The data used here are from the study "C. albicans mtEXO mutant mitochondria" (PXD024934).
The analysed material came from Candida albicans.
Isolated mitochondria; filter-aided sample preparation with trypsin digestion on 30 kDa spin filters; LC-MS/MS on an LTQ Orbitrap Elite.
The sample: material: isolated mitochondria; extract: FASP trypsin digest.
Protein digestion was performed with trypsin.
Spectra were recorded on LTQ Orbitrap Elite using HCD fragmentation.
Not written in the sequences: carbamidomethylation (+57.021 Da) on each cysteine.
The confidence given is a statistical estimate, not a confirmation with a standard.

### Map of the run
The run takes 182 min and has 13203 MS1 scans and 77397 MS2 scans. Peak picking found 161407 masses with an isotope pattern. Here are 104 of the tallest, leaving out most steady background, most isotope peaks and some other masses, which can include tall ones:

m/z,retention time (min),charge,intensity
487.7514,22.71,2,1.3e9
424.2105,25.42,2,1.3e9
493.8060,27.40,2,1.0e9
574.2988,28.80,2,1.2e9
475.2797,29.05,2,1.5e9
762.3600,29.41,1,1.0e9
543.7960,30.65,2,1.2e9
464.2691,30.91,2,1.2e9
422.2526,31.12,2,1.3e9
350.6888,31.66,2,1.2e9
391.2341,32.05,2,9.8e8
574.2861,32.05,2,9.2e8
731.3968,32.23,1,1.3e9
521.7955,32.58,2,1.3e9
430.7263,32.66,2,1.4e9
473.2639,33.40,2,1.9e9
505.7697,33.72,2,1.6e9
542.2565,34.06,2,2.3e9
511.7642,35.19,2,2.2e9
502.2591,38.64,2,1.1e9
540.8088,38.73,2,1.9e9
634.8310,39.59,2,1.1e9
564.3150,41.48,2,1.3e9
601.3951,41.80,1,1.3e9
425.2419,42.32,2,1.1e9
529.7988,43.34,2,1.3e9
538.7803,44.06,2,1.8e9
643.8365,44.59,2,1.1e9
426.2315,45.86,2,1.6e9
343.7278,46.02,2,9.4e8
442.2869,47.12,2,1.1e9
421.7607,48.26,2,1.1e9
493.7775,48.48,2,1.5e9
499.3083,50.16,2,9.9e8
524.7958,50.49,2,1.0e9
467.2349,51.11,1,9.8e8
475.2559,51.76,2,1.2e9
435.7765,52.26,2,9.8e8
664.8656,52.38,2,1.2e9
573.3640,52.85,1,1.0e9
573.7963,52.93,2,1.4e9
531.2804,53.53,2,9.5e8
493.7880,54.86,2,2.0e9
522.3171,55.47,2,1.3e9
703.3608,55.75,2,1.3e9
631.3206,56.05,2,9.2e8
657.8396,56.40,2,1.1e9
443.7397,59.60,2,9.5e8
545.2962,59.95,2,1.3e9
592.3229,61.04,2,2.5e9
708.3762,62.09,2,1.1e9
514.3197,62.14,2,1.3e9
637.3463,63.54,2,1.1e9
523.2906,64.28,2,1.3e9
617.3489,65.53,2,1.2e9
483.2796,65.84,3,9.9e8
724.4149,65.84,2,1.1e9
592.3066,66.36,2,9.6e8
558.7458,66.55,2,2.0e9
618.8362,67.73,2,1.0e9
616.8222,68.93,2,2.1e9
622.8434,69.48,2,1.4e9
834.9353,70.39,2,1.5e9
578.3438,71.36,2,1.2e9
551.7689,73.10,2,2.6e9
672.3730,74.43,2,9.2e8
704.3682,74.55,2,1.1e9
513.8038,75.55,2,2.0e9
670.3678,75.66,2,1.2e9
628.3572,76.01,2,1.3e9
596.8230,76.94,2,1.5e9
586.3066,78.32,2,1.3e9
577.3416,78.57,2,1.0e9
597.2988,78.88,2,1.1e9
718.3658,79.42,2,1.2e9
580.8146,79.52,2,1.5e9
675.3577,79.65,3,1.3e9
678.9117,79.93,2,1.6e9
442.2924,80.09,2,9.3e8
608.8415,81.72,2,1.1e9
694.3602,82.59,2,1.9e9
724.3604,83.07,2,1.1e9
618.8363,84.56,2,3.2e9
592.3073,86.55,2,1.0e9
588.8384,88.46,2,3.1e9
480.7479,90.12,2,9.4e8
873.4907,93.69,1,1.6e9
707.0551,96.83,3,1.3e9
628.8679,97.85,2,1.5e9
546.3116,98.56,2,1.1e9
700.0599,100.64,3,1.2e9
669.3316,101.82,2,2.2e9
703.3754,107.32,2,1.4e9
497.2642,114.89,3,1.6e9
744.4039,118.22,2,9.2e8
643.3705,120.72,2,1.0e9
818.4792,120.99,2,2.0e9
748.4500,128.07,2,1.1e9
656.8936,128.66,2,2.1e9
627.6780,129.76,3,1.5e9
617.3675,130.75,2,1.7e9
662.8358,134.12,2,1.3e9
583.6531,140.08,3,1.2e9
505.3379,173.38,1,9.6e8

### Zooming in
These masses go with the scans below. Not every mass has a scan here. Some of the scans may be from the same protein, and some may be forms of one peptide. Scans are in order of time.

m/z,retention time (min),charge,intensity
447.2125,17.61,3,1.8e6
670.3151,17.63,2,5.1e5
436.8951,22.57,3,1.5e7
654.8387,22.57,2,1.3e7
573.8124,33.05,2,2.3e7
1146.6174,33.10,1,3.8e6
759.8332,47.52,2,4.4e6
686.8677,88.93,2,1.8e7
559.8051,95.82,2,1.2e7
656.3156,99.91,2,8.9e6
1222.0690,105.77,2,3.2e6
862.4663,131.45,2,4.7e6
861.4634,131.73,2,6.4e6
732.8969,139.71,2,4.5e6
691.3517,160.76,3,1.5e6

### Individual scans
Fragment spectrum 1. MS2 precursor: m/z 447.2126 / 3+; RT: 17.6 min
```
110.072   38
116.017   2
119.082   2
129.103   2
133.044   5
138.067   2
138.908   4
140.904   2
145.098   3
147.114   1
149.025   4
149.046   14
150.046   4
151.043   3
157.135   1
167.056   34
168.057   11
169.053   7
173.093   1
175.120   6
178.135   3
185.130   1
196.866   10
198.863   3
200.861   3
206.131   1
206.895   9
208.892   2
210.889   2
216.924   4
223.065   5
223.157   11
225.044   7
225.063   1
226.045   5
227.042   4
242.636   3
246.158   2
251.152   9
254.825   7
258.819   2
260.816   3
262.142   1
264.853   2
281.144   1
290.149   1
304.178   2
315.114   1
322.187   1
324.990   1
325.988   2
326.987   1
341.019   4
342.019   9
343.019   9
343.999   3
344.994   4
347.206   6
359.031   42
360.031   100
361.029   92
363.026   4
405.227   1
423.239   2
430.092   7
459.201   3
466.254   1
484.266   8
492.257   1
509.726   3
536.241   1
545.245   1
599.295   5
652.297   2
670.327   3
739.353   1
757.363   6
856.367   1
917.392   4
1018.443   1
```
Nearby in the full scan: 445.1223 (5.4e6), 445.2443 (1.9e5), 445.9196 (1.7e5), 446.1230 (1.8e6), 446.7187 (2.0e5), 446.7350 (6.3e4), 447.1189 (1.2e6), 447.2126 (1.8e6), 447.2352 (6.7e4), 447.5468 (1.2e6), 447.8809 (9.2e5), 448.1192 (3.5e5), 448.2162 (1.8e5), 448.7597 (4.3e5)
Peptide call: HLATCSADHTAR - 99%
From: Target of rapamycin complex subunit LST8 (CAALFM_CR06090WA, Q59V90)
Labelled peaks: 110.07 immonium H, 133.04 immonium C(cam), 175.12 y1+, 223.16 a2+, 242.64 y4++, 246.16 y2+, 251.15 b2+, 304.18 b3-H2O+, 322.19 b3+, 347.21 y3+, 405.23 b4-H2O+, 423.24 b4+, 459.20 y8++, 466.25 y4-H2O+, 484.27 y4+, 509.73 y9++, 536.24 y10-H2O++, 545.25 y10++, 599.30 y5+, 652.30 b6-H2O+, 670.33 y6+, 739.35 y7-H2O+, 757.36 y7+, 856.37 b8+, 917.39 y8+, 1018.44 y9+

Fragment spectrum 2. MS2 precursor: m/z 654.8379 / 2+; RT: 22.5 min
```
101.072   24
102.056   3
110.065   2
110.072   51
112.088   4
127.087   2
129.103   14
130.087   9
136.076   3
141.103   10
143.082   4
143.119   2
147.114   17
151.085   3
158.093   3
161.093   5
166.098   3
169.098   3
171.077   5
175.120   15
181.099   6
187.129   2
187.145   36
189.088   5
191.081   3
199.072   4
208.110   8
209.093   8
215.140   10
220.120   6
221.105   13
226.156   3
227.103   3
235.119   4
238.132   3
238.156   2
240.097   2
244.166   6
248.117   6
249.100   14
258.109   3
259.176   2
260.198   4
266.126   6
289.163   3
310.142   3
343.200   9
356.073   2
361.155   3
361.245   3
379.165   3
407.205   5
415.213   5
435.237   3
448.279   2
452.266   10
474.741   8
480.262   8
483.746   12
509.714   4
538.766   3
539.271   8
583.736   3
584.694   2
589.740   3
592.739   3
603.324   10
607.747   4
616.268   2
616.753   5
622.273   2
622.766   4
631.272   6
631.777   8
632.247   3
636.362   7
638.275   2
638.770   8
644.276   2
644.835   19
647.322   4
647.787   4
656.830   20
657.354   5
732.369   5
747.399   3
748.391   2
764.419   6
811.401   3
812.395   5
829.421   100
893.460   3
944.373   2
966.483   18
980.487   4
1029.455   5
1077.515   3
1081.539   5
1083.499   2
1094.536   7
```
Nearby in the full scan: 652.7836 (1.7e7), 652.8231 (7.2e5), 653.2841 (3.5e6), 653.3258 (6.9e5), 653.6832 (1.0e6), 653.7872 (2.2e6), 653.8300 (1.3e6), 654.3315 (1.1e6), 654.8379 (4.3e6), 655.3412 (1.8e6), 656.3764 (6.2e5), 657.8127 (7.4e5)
Peptide call: TIQHPESQVNR - 99%
From: Target of rapamycin complex subunit LST8 (CAALFM_CR06090WA, Q59V90)
Labelled peaks: 101.07 immonium Q, 102.06 immonium E, 110.07 immonium H, 112.09 immonium R-NH3, 158.09 y1-NH3+, 175.12 y1+, 187.15 a2+, 209.09 int PE-H2O, 215.14 b2+, 227.10 int PE, 235.12 int HP, 238.13 int QH-CO, 266.13 int QH, 289.16 y2+, 343.20 b3+, 415.21 y7++, 452.27 a4+, 474.74 y8-H2O++, 480.26 b4+, 483.75 y8++, 538.77 y9-H2O++, 603.32 y5+, 732.37 y6+, 812.40 y7-NH3+, 829.42 y7+, 966.48 y8+, 1077.52 y9-NH3+, 1094.54 y9+

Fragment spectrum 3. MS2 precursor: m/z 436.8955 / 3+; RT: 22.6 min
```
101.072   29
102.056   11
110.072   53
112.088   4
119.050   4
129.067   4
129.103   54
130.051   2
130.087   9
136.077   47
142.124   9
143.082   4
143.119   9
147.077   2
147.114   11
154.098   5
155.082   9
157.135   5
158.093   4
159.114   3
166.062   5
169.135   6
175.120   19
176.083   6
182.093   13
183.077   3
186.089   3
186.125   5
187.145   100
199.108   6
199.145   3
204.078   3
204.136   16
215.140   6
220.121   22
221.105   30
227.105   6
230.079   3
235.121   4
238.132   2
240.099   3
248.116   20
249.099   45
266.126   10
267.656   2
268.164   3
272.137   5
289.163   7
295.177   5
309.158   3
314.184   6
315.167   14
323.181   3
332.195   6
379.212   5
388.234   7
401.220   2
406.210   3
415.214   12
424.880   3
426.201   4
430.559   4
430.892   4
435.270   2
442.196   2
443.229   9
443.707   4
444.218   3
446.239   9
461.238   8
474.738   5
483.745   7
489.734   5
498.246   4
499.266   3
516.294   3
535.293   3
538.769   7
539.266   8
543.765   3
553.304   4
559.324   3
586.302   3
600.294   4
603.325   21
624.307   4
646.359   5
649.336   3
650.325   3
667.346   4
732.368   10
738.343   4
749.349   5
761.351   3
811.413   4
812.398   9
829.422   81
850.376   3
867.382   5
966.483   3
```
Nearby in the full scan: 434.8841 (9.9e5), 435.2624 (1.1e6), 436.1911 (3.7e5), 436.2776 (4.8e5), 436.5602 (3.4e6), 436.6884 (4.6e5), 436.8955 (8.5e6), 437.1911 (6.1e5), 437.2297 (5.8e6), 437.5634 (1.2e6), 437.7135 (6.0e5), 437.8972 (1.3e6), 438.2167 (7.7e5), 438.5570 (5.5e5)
The same neutral mass as scan 2, at another charge and at about the same time. Recurring here: that scan's y1+, y2+, y5+, y6+, y7+, y7++, y8+ and y8++.
Peptide call: TIQHPESQVNR - 99%
From: Target of rapamycin complex subunit LST8 (CAALFM_CR06090WA, Q59V90)
Labelled peaks: 101.07 immonium Q, 102.06 immonium E, 110.07 immonium H, 112.09 immonium R-NH3, 158.09 y1-NH3+, 175.12 y1+, 187.15 a2+, 215.14 b2+, 272.14 y2-NH3+, 289.16 y2+, 315.17 int SQV, 379.21 int IQH, 388.23 y3+, 406.21 y7-H2O++, 415.21 y7++, 430.89 p-H2O+++, 442.20 int PESQ, 474.74 y8-H2O++, 483.75 y8++, 499.27 y4-NH3+, 516.29 y4+, 538.77 y9-H2O++, 539.27 y9-NH3++, 586.30 y5-NH3+, 603.33 y5+, 732.37 y6+, 811.41 y7-H2O+, 812.40 y7-NH3+, 829.42 y7+, 966.48 y8+

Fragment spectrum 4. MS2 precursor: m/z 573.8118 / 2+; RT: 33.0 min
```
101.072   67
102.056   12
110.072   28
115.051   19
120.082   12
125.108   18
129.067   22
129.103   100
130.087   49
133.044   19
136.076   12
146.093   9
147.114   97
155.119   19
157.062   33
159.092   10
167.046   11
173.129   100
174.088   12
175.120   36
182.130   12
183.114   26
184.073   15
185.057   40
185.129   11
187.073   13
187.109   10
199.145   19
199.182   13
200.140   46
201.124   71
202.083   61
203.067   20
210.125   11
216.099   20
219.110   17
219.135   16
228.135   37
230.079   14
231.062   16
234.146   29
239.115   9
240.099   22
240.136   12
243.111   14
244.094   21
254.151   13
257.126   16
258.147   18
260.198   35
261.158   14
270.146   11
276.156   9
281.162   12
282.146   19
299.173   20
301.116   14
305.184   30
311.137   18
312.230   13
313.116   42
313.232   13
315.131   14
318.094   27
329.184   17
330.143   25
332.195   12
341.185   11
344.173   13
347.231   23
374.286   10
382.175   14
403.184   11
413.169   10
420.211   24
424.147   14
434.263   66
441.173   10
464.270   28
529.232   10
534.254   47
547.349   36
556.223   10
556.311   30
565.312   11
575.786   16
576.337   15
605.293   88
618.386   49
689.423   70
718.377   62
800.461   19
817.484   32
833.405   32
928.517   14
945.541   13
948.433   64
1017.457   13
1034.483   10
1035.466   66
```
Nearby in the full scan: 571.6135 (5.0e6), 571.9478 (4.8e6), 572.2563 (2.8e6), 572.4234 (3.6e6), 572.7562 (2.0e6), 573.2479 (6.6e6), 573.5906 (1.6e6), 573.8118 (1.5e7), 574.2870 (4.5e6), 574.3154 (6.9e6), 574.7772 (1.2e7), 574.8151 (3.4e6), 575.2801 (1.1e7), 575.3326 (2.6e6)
Peptide call: SNQQAAISSIK - 99%
From: Cell surface mannoprotein MP65 (MP65, Q59XX2)
Labelled peaks: 101.07 immonium Q, 129.10 y1-H2O+, 130.09 y1-NH3+, 147.11 y1+, 174.09 a2+, 184.07 b2-H2O+, 185.06 b2-NH3+, 202.08 b2+, 260.20 y2+, 313.12 b3-NH3+, 330.14 b3+, 347.23 y3+, 434.26 y4+, 441.17 b4-NH3+, 464.27 y9-H2O++, 547.35 y5+, 618.39 y6+, 689.42 y7+, 800.46 y8-NH3+, 817.48 y8+, 928.52 y9-NH3+, 945.54 y9+

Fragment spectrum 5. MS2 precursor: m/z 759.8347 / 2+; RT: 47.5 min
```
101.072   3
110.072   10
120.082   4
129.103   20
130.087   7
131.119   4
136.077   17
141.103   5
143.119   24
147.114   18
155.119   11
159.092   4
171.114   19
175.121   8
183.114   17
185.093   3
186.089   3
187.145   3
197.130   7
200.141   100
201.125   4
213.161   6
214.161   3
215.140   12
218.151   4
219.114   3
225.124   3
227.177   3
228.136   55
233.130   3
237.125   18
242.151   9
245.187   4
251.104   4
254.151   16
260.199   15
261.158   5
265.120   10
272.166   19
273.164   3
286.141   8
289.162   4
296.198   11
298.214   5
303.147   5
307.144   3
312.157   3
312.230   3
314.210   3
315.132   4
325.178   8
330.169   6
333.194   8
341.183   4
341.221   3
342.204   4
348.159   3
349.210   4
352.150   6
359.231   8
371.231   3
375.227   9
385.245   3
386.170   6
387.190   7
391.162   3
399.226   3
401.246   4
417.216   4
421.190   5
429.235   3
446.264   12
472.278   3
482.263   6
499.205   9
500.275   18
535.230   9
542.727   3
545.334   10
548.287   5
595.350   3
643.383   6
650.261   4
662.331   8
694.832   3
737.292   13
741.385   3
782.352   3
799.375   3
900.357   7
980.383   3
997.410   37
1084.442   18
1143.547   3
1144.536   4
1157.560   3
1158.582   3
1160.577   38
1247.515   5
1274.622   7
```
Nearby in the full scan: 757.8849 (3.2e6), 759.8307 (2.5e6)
Peptide call: GITYSPYSDNGGCK - 99%
From: Cell surface mannoprotein MP65 (MP65, Q59XX2)
Labelled peaks: 129.10 y1-H2O+, 130.09 y1-NH3+, 136.08 immonium Y, 143.12 a2+, 147.11 y1+, 171.11 b2+, 254.15 b3-H2O+, 307.14 y2+, 348.16 int YSP, 352.15 int TYS, 417.22 b4-H2O+, 421.19 y4+, 499.21 y9++, 535.23 y5+, 542.73 y10++, 650.26 y6+, 737.29 y7+, 900.36 y8+, 980.38 y9-NH3+, 997.41 y9+, 1084.44 y10+, 1247.52 y11+

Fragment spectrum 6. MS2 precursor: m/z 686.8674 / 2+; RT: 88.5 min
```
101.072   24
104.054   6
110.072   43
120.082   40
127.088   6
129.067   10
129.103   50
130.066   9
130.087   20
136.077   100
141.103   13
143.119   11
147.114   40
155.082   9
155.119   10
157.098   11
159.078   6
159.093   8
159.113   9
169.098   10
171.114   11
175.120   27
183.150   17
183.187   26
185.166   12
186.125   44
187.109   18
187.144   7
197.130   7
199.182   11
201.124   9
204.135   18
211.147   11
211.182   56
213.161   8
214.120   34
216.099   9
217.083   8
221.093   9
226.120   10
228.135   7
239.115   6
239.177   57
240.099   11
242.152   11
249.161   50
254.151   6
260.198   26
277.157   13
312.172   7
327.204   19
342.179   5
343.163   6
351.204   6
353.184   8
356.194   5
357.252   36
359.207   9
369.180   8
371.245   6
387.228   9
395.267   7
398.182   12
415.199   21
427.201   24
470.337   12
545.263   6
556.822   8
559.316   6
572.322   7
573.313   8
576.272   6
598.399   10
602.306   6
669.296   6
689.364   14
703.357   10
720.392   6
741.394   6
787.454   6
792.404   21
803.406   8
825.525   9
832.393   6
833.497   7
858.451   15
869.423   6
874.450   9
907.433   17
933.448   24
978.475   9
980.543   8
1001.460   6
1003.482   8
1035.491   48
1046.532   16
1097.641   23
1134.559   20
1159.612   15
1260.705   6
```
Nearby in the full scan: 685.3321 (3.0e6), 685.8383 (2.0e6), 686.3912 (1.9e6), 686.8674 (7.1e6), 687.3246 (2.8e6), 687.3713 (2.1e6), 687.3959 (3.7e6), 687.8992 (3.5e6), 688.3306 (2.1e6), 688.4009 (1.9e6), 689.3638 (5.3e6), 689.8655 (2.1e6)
Peptide call: NVLITETGWPSR - 90%
From: Cell surface mannoprotein MP65 (MP65, Q59XX2)
Labelled peaks: 159.09 immonium W, 175.12 y1+, 186.13 a2+, 214.12 b2+, 327.20 b3+, 342.18 y3-NH3+, 359.21 y3+, 602.31 y5+, 703.36 y6+, 832.39 y7+, 933.45 y8+, 1046.53 y9+, 1159.61 y10+
Likely also present: IYGSQNIQLPIK (2+), giving 147.11 y1+, 260.20 y2+, 277.16 b2+, 357.25 y3+, 470.34 y4+, 598.40 y5+, 825.53 y7+, 1097.64 y10+, 1260.71 y11+

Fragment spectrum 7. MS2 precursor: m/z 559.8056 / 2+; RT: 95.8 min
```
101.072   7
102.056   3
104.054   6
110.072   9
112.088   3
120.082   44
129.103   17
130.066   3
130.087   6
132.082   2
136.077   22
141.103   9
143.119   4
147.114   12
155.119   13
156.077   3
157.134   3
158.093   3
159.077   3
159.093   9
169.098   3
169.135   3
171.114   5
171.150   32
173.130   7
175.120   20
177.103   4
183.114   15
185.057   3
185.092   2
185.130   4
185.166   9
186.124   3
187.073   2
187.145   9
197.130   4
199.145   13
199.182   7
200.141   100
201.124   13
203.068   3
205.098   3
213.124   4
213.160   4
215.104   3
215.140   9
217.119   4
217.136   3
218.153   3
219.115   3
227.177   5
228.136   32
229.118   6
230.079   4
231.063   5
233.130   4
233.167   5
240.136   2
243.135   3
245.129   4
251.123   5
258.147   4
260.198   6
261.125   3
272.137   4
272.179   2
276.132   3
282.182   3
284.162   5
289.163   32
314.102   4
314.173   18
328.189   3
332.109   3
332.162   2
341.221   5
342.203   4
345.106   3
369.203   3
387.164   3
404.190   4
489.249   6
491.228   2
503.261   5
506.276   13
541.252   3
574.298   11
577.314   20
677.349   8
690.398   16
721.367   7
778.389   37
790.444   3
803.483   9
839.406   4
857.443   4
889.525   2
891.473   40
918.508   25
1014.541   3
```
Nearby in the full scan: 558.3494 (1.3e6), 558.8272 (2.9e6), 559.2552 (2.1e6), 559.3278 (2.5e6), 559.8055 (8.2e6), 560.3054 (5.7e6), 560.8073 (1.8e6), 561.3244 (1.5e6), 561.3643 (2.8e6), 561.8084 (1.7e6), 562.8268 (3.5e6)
Peptide call: NILGFAVDNR - 99%
From: Iron-sulfur cluster assembly factor IBA57 homolog, mitochondrial (CAF17, Q5AEF0)
Labelled peaks: 112.09 immonium R-NH3, 120.08 immonium F, 158.09 y1-NH3+, 175.12 y1+, 200.14 a2+, 228.14 b2+, 272.14 y2-NH3+, 289.16 y2+, 341.22 b3+, 387.16 y3-NH3+, 404.19 y3+, 503.26 y4+, 574.30 y5+, 721.37 y6+, 778.39 y7+, 891.47 y8+

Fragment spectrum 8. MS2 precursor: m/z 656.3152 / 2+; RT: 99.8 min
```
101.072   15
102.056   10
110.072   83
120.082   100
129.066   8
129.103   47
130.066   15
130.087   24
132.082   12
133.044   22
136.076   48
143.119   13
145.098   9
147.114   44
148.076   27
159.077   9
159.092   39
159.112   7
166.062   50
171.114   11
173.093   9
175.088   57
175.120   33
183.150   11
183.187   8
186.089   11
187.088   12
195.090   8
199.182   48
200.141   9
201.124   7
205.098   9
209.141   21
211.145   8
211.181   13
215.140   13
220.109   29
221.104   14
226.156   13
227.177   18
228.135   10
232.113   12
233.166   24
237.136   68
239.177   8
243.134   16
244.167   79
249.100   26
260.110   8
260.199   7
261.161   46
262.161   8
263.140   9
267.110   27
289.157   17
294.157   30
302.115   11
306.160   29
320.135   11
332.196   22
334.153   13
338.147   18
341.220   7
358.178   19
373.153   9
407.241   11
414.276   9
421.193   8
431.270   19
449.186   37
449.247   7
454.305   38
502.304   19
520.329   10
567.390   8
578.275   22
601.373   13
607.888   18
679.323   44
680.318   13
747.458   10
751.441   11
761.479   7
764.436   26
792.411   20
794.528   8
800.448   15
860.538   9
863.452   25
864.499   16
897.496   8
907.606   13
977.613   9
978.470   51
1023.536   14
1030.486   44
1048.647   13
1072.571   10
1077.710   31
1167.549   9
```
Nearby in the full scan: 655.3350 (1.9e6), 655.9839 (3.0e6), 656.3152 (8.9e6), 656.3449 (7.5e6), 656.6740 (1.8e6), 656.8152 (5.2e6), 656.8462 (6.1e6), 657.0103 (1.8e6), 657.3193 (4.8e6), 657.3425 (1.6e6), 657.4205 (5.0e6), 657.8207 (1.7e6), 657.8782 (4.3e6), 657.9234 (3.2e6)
Peptide call: FWDALTGVCSR - 99%
From: Target of rapamycin complex subunit LST8 (CAALFM_CR06090WA, Q59V90)
Labelled peaks: 120.08 immonium F, 133.04 immonium C(cam), 159.09 immonium W, 175.12 y1+, 306.16 a2+, 334.15 b2+, 373.15 int WDA, 421.19 a3+, 449.19 b3+, 578.28 y5+, 679.32 y6+, 792.41 y7+, 863.45 y8+, 978.47 y9+

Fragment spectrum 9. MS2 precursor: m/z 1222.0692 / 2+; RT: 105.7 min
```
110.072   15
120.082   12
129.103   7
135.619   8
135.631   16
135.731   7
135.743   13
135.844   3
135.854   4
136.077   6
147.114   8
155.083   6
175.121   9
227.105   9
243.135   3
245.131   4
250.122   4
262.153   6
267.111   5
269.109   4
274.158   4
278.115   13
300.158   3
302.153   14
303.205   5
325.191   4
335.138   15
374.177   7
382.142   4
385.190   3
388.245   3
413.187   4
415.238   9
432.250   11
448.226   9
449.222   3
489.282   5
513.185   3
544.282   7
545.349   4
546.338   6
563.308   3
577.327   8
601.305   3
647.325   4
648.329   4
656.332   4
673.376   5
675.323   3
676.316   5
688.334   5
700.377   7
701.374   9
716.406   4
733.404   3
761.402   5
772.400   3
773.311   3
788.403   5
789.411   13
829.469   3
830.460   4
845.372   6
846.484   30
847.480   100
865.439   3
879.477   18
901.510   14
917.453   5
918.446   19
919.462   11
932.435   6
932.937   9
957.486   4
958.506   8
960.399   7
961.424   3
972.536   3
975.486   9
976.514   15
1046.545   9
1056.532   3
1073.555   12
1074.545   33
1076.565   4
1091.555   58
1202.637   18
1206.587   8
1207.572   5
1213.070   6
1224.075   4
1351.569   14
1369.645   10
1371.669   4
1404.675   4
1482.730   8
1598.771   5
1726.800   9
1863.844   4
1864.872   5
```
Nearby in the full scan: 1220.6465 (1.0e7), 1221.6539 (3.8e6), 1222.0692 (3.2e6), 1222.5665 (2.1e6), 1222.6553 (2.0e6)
Peptide call: NYGLMHEDIYDPDYNINISR as its M+1 isotope - 99%
From: Iron-sulfur cluster assembly factor IBA57 homolog, mitochondrial (CAF17, Q5AEF0)
Labelled peaks: 110.07 immonium H, 136.08 immonium Y, 175.12 y1+, 250.12 a2+, 262.15 y2+, 278.12 b2+, 302.15 int GLM, 335.14 b3+, 382.14 int HED, 448.23 b4+, 489.28 y4+, 676.32 y11-H2O++, 716.41 y6+, 845.37 b7+, 879.48 y7+, 932.44 y15++, 932.94 y15++ 13C, 960.40 b8+, 1073.56 y9-H2O+, 1074.55 y9-NH3+, 1091.56 y9+, 1206.59 y10+, 1351.57 b11+, 1369.65 y11+, 1482.73 y12+, 1726.80 y14+, 1863.84 y15+

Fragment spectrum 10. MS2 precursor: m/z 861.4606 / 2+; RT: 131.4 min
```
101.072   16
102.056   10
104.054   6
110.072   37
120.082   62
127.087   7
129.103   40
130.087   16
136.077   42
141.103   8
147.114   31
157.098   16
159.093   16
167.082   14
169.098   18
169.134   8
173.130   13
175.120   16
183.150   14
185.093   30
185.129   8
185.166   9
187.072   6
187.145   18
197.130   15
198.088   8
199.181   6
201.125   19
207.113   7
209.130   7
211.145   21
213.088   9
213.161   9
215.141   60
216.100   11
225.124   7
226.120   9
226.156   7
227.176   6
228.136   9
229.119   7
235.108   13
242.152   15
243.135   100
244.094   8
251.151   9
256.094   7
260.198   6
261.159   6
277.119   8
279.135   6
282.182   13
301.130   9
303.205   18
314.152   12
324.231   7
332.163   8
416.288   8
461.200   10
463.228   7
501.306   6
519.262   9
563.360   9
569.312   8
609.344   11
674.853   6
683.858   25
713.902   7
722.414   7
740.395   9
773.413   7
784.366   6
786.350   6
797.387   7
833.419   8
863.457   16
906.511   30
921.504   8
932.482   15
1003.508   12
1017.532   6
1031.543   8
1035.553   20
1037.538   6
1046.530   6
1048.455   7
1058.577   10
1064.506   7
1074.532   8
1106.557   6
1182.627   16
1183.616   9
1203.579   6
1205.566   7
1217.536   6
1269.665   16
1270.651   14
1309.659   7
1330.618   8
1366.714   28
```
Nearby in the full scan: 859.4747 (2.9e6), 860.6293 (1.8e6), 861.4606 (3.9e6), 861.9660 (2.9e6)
Peptide call: LELPSFEGGTQFIGVK - 99%
From: Iron-sulfur cluster assembly factor IBA57 homolog, mitochondrial (CAF17, Q5AEF0)
Labelled peaks: 101.07 immonium Q, 102.06 immonium E, 120.08 immonium F, 129.10 y1-H2O+, 130.09 y1-NH3+, 147.11 y1+, 198.09 int GGT-H2O, 215.14 a2+, 216.10 int GGT, 225.12 b2-H2O+, 243.14 b2+, 244.09 int EGG, 303.21 y3+, 314.15 int PSF-H2O, 332.16 int PSF, 416.29 y4+, 563.36 y5+, 674.85 y13-H2O++, 683.86 y13++, 740.40 y14++, 906.51 y9+, 1017.53 y10-H2O+, 1035.55 y10+, 1182.63 y11+, 1269.67 y12+, 1366.71 y13+

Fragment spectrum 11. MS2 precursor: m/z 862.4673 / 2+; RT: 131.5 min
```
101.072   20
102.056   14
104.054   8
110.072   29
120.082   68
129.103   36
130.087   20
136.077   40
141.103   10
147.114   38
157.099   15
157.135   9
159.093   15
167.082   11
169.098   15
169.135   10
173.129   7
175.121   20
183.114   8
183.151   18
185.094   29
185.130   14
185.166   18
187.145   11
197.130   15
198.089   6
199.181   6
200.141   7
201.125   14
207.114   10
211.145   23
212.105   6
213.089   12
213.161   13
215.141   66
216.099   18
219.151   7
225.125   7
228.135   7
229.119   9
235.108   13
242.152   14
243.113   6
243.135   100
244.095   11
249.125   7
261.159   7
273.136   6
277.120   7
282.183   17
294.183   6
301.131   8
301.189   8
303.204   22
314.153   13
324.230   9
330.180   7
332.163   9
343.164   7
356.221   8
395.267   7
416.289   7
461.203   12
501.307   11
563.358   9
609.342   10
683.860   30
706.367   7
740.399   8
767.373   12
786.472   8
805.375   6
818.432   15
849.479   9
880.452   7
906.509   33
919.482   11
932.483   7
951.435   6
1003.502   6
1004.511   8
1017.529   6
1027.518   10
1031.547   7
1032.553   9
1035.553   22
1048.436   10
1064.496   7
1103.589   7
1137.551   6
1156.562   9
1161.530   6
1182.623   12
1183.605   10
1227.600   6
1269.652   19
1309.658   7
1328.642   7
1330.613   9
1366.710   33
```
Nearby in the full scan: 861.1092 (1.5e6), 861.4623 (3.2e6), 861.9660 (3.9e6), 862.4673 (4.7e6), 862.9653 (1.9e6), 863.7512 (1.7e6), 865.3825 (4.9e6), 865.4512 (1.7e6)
Peptide call: LELPSFEGGTQFIGVK as its M+2 isotope - 99%
From: Iron-sulfur cluster assembly factor IBA57 homolog, mitochondrial (CAF17, Q5AEF0)
Labelled peaks: 101.07 immonium Q, 102.06 immonium E, 120.08 immonium F, 129.10 y1-H2O+, 130.09 y1-NH3+, 147.11 y1+, 198.09 int GGT-H2O, 215.14 a2+, 216.10 int GGT, 225.13 b2-H2O+, 243.14 b2+, 244.10 int EGG, 303.20 y3+, 314.15 int PSF-H2O, 332.16 int PSF, 356.22 b3+, 416.29 y4+, 461.20 int PSFE, 563.36 y5+, 683.86 y13++, 740.40 y14++, 849.48 y8+, 906.51 y9+, 1035.55 y10+, 1182.62 y11+, 1269.65 y12+, 1366.71 y13+

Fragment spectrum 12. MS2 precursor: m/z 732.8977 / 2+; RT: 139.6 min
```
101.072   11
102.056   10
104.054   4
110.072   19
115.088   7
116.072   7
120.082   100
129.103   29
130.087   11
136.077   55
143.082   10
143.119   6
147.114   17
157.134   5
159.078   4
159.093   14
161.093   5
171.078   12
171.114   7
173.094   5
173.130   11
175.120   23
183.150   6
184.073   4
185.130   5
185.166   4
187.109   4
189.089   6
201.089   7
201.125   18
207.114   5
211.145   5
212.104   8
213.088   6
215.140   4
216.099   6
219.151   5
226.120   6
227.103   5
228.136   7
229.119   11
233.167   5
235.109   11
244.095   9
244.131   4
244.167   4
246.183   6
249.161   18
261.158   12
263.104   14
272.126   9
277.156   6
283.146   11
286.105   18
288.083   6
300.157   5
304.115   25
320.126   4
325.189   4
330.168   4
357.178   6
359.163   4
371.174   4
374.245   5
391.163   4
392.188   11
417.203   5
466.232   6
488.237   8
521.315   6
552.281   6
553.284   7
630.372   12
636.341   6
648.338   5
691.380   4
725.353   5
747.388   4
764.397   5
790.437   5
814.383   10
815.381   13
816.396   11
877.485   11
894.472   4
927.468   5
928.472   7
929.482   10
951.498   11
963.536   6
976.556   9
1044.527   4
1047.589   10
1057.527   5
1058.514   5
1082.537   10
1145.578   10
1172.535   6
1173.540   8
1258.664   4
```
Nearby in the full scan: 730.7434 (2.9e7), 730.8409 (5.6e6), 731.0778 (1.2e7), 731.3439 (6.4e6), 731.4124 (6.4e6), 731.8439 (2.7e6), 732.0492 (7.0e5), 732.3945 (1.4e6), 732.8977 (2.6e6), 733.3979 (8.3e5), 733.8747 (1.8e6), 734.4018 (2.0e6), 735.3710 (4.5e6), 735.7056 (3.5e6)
Peptide call: no peptide assigned

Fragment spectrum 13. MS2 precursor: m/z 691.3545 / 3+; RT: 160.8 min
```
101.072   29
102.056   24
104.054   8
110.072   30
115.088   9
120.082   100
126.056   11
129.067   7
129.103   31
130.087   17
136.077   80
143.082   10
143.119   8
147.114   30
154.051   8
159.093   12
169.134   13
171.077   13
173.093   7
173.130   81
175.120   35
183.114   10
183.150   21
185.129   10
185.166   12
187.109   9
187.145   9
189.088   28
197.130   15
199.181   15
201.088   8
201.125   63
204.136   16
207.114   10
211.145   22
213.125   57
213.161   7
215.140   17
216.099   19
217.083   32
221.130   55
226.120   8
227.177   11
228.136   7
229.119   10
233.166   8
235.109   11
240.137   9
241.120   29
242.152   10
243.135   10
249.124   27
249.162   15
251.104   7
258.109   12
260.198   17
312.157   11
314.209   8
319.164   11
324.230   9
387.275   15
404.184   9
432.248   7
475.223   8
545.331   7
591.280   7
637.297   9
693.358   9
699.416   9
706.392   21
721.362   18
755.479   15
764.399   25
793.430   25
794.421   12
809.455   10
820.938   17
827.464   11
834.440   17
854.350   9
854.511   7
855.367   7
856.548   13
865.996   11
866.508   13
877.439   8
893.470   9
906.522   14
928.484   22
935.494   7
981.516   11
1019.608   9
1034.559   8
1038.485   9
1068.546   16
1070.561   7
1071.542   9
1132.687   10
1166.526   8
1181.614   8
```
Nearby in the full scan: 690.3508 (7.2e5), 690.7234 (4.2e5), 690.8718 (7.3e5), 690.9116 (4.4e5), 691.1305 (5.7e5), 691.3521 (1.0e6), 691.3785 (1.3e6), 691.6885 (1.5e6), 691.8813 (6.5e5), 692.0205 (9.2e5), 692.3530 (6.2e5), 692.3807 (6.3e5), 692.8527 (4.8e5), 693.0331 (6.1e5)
Peptide call: SESQIASEIAQLSGFDVIR + a sodium ion in place of a proton (+21.982 Da) (site open) - 90%
From: Cell surface mannoprotein MP65 (MP65, Q59XX2)
Labelled peaks: 101.07 immonium Q, 102.06 immonium E, 120.08 immonium F, 175.12 y1+, 189.09 a2+, 217.08 b2+, 387.28 y3+, 706.39 y6+, 764.40 y14++, 793.43 y7+, 820.94 y15++, 854.35 b8+, 906.52 y8+, 928.48 y17++, 1034.56 y9+, 1038.49 b10+, 1166.53 b11+

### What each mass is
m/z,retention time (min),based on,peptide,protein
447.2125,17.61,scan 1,HLATCSADHTAR,Target of rapamycin complex subunit LST8 (Q59V90)
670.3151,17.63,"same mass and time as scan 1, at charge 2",HLATCSADHTAR,Target of rapamycin complex subunit LST8 (Q59V90)
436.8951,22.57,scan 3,TIQHPESQVNR,Target of rapamycin complex subunit LST8 (Q59V90)
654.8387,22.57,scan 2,TIQHPESQVNR,Target of rapamycin complex subunit LST8 (Q59V90)
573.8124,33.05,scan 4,SNQQAAISSIK,MP65
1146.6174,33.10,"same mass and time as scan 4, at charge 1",SNQQAAISSIK,MP65
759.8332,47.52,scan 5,GITYSPYSDNGGCK,MP65
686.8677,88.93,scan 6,NVLITETGWPSR,MP65
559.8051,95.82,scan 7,NILGFAVDNR,CAF17
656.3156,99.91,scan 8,FWDALTGVCSR,Target of rapamycin complex subunit LST8 (Q59V90)
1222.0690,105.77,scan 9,NYGLMHEDIYDPDYNINISR as its M+1 isotope,CAF17
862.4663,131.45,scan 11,LELPSFEGGTQFIGVK as its M+2 isotope,CAF17
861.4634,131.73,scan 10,LELPSFEGGTQFIGVK,CAF17
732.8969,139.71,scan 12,unassigned,-
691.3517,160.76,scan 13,SESQIASEIAQLSGFDVIR + a sodium ion in place of a proton (+21.982 Da) (site open),MP65

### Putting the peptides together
- Scans 1, 2, 3 and 8: 3 peptides of Target of rapamycin complex subunit LST8 (CAALFM_CR06090WA, Q59V90). These scans cover residues 16-37 and 246-257 of its 328 residues.
- Scans 4, 5, 6 and 13: 4 peptides of Cell surface mannoprotein MP65 (MP65, Q59XX2). These scans cover residues 128-160, 311-322 and 334-344 of its 378 residues.
- Scans 7, 9, 10 and 11: 3 peptides of Iron-sulfur cluster assembly factor IBA57 homolog, mitochondrial (CAF17, Q5AEF0). These scans cover residues 66-85, 212-221 and 444-459 of its 469 residues.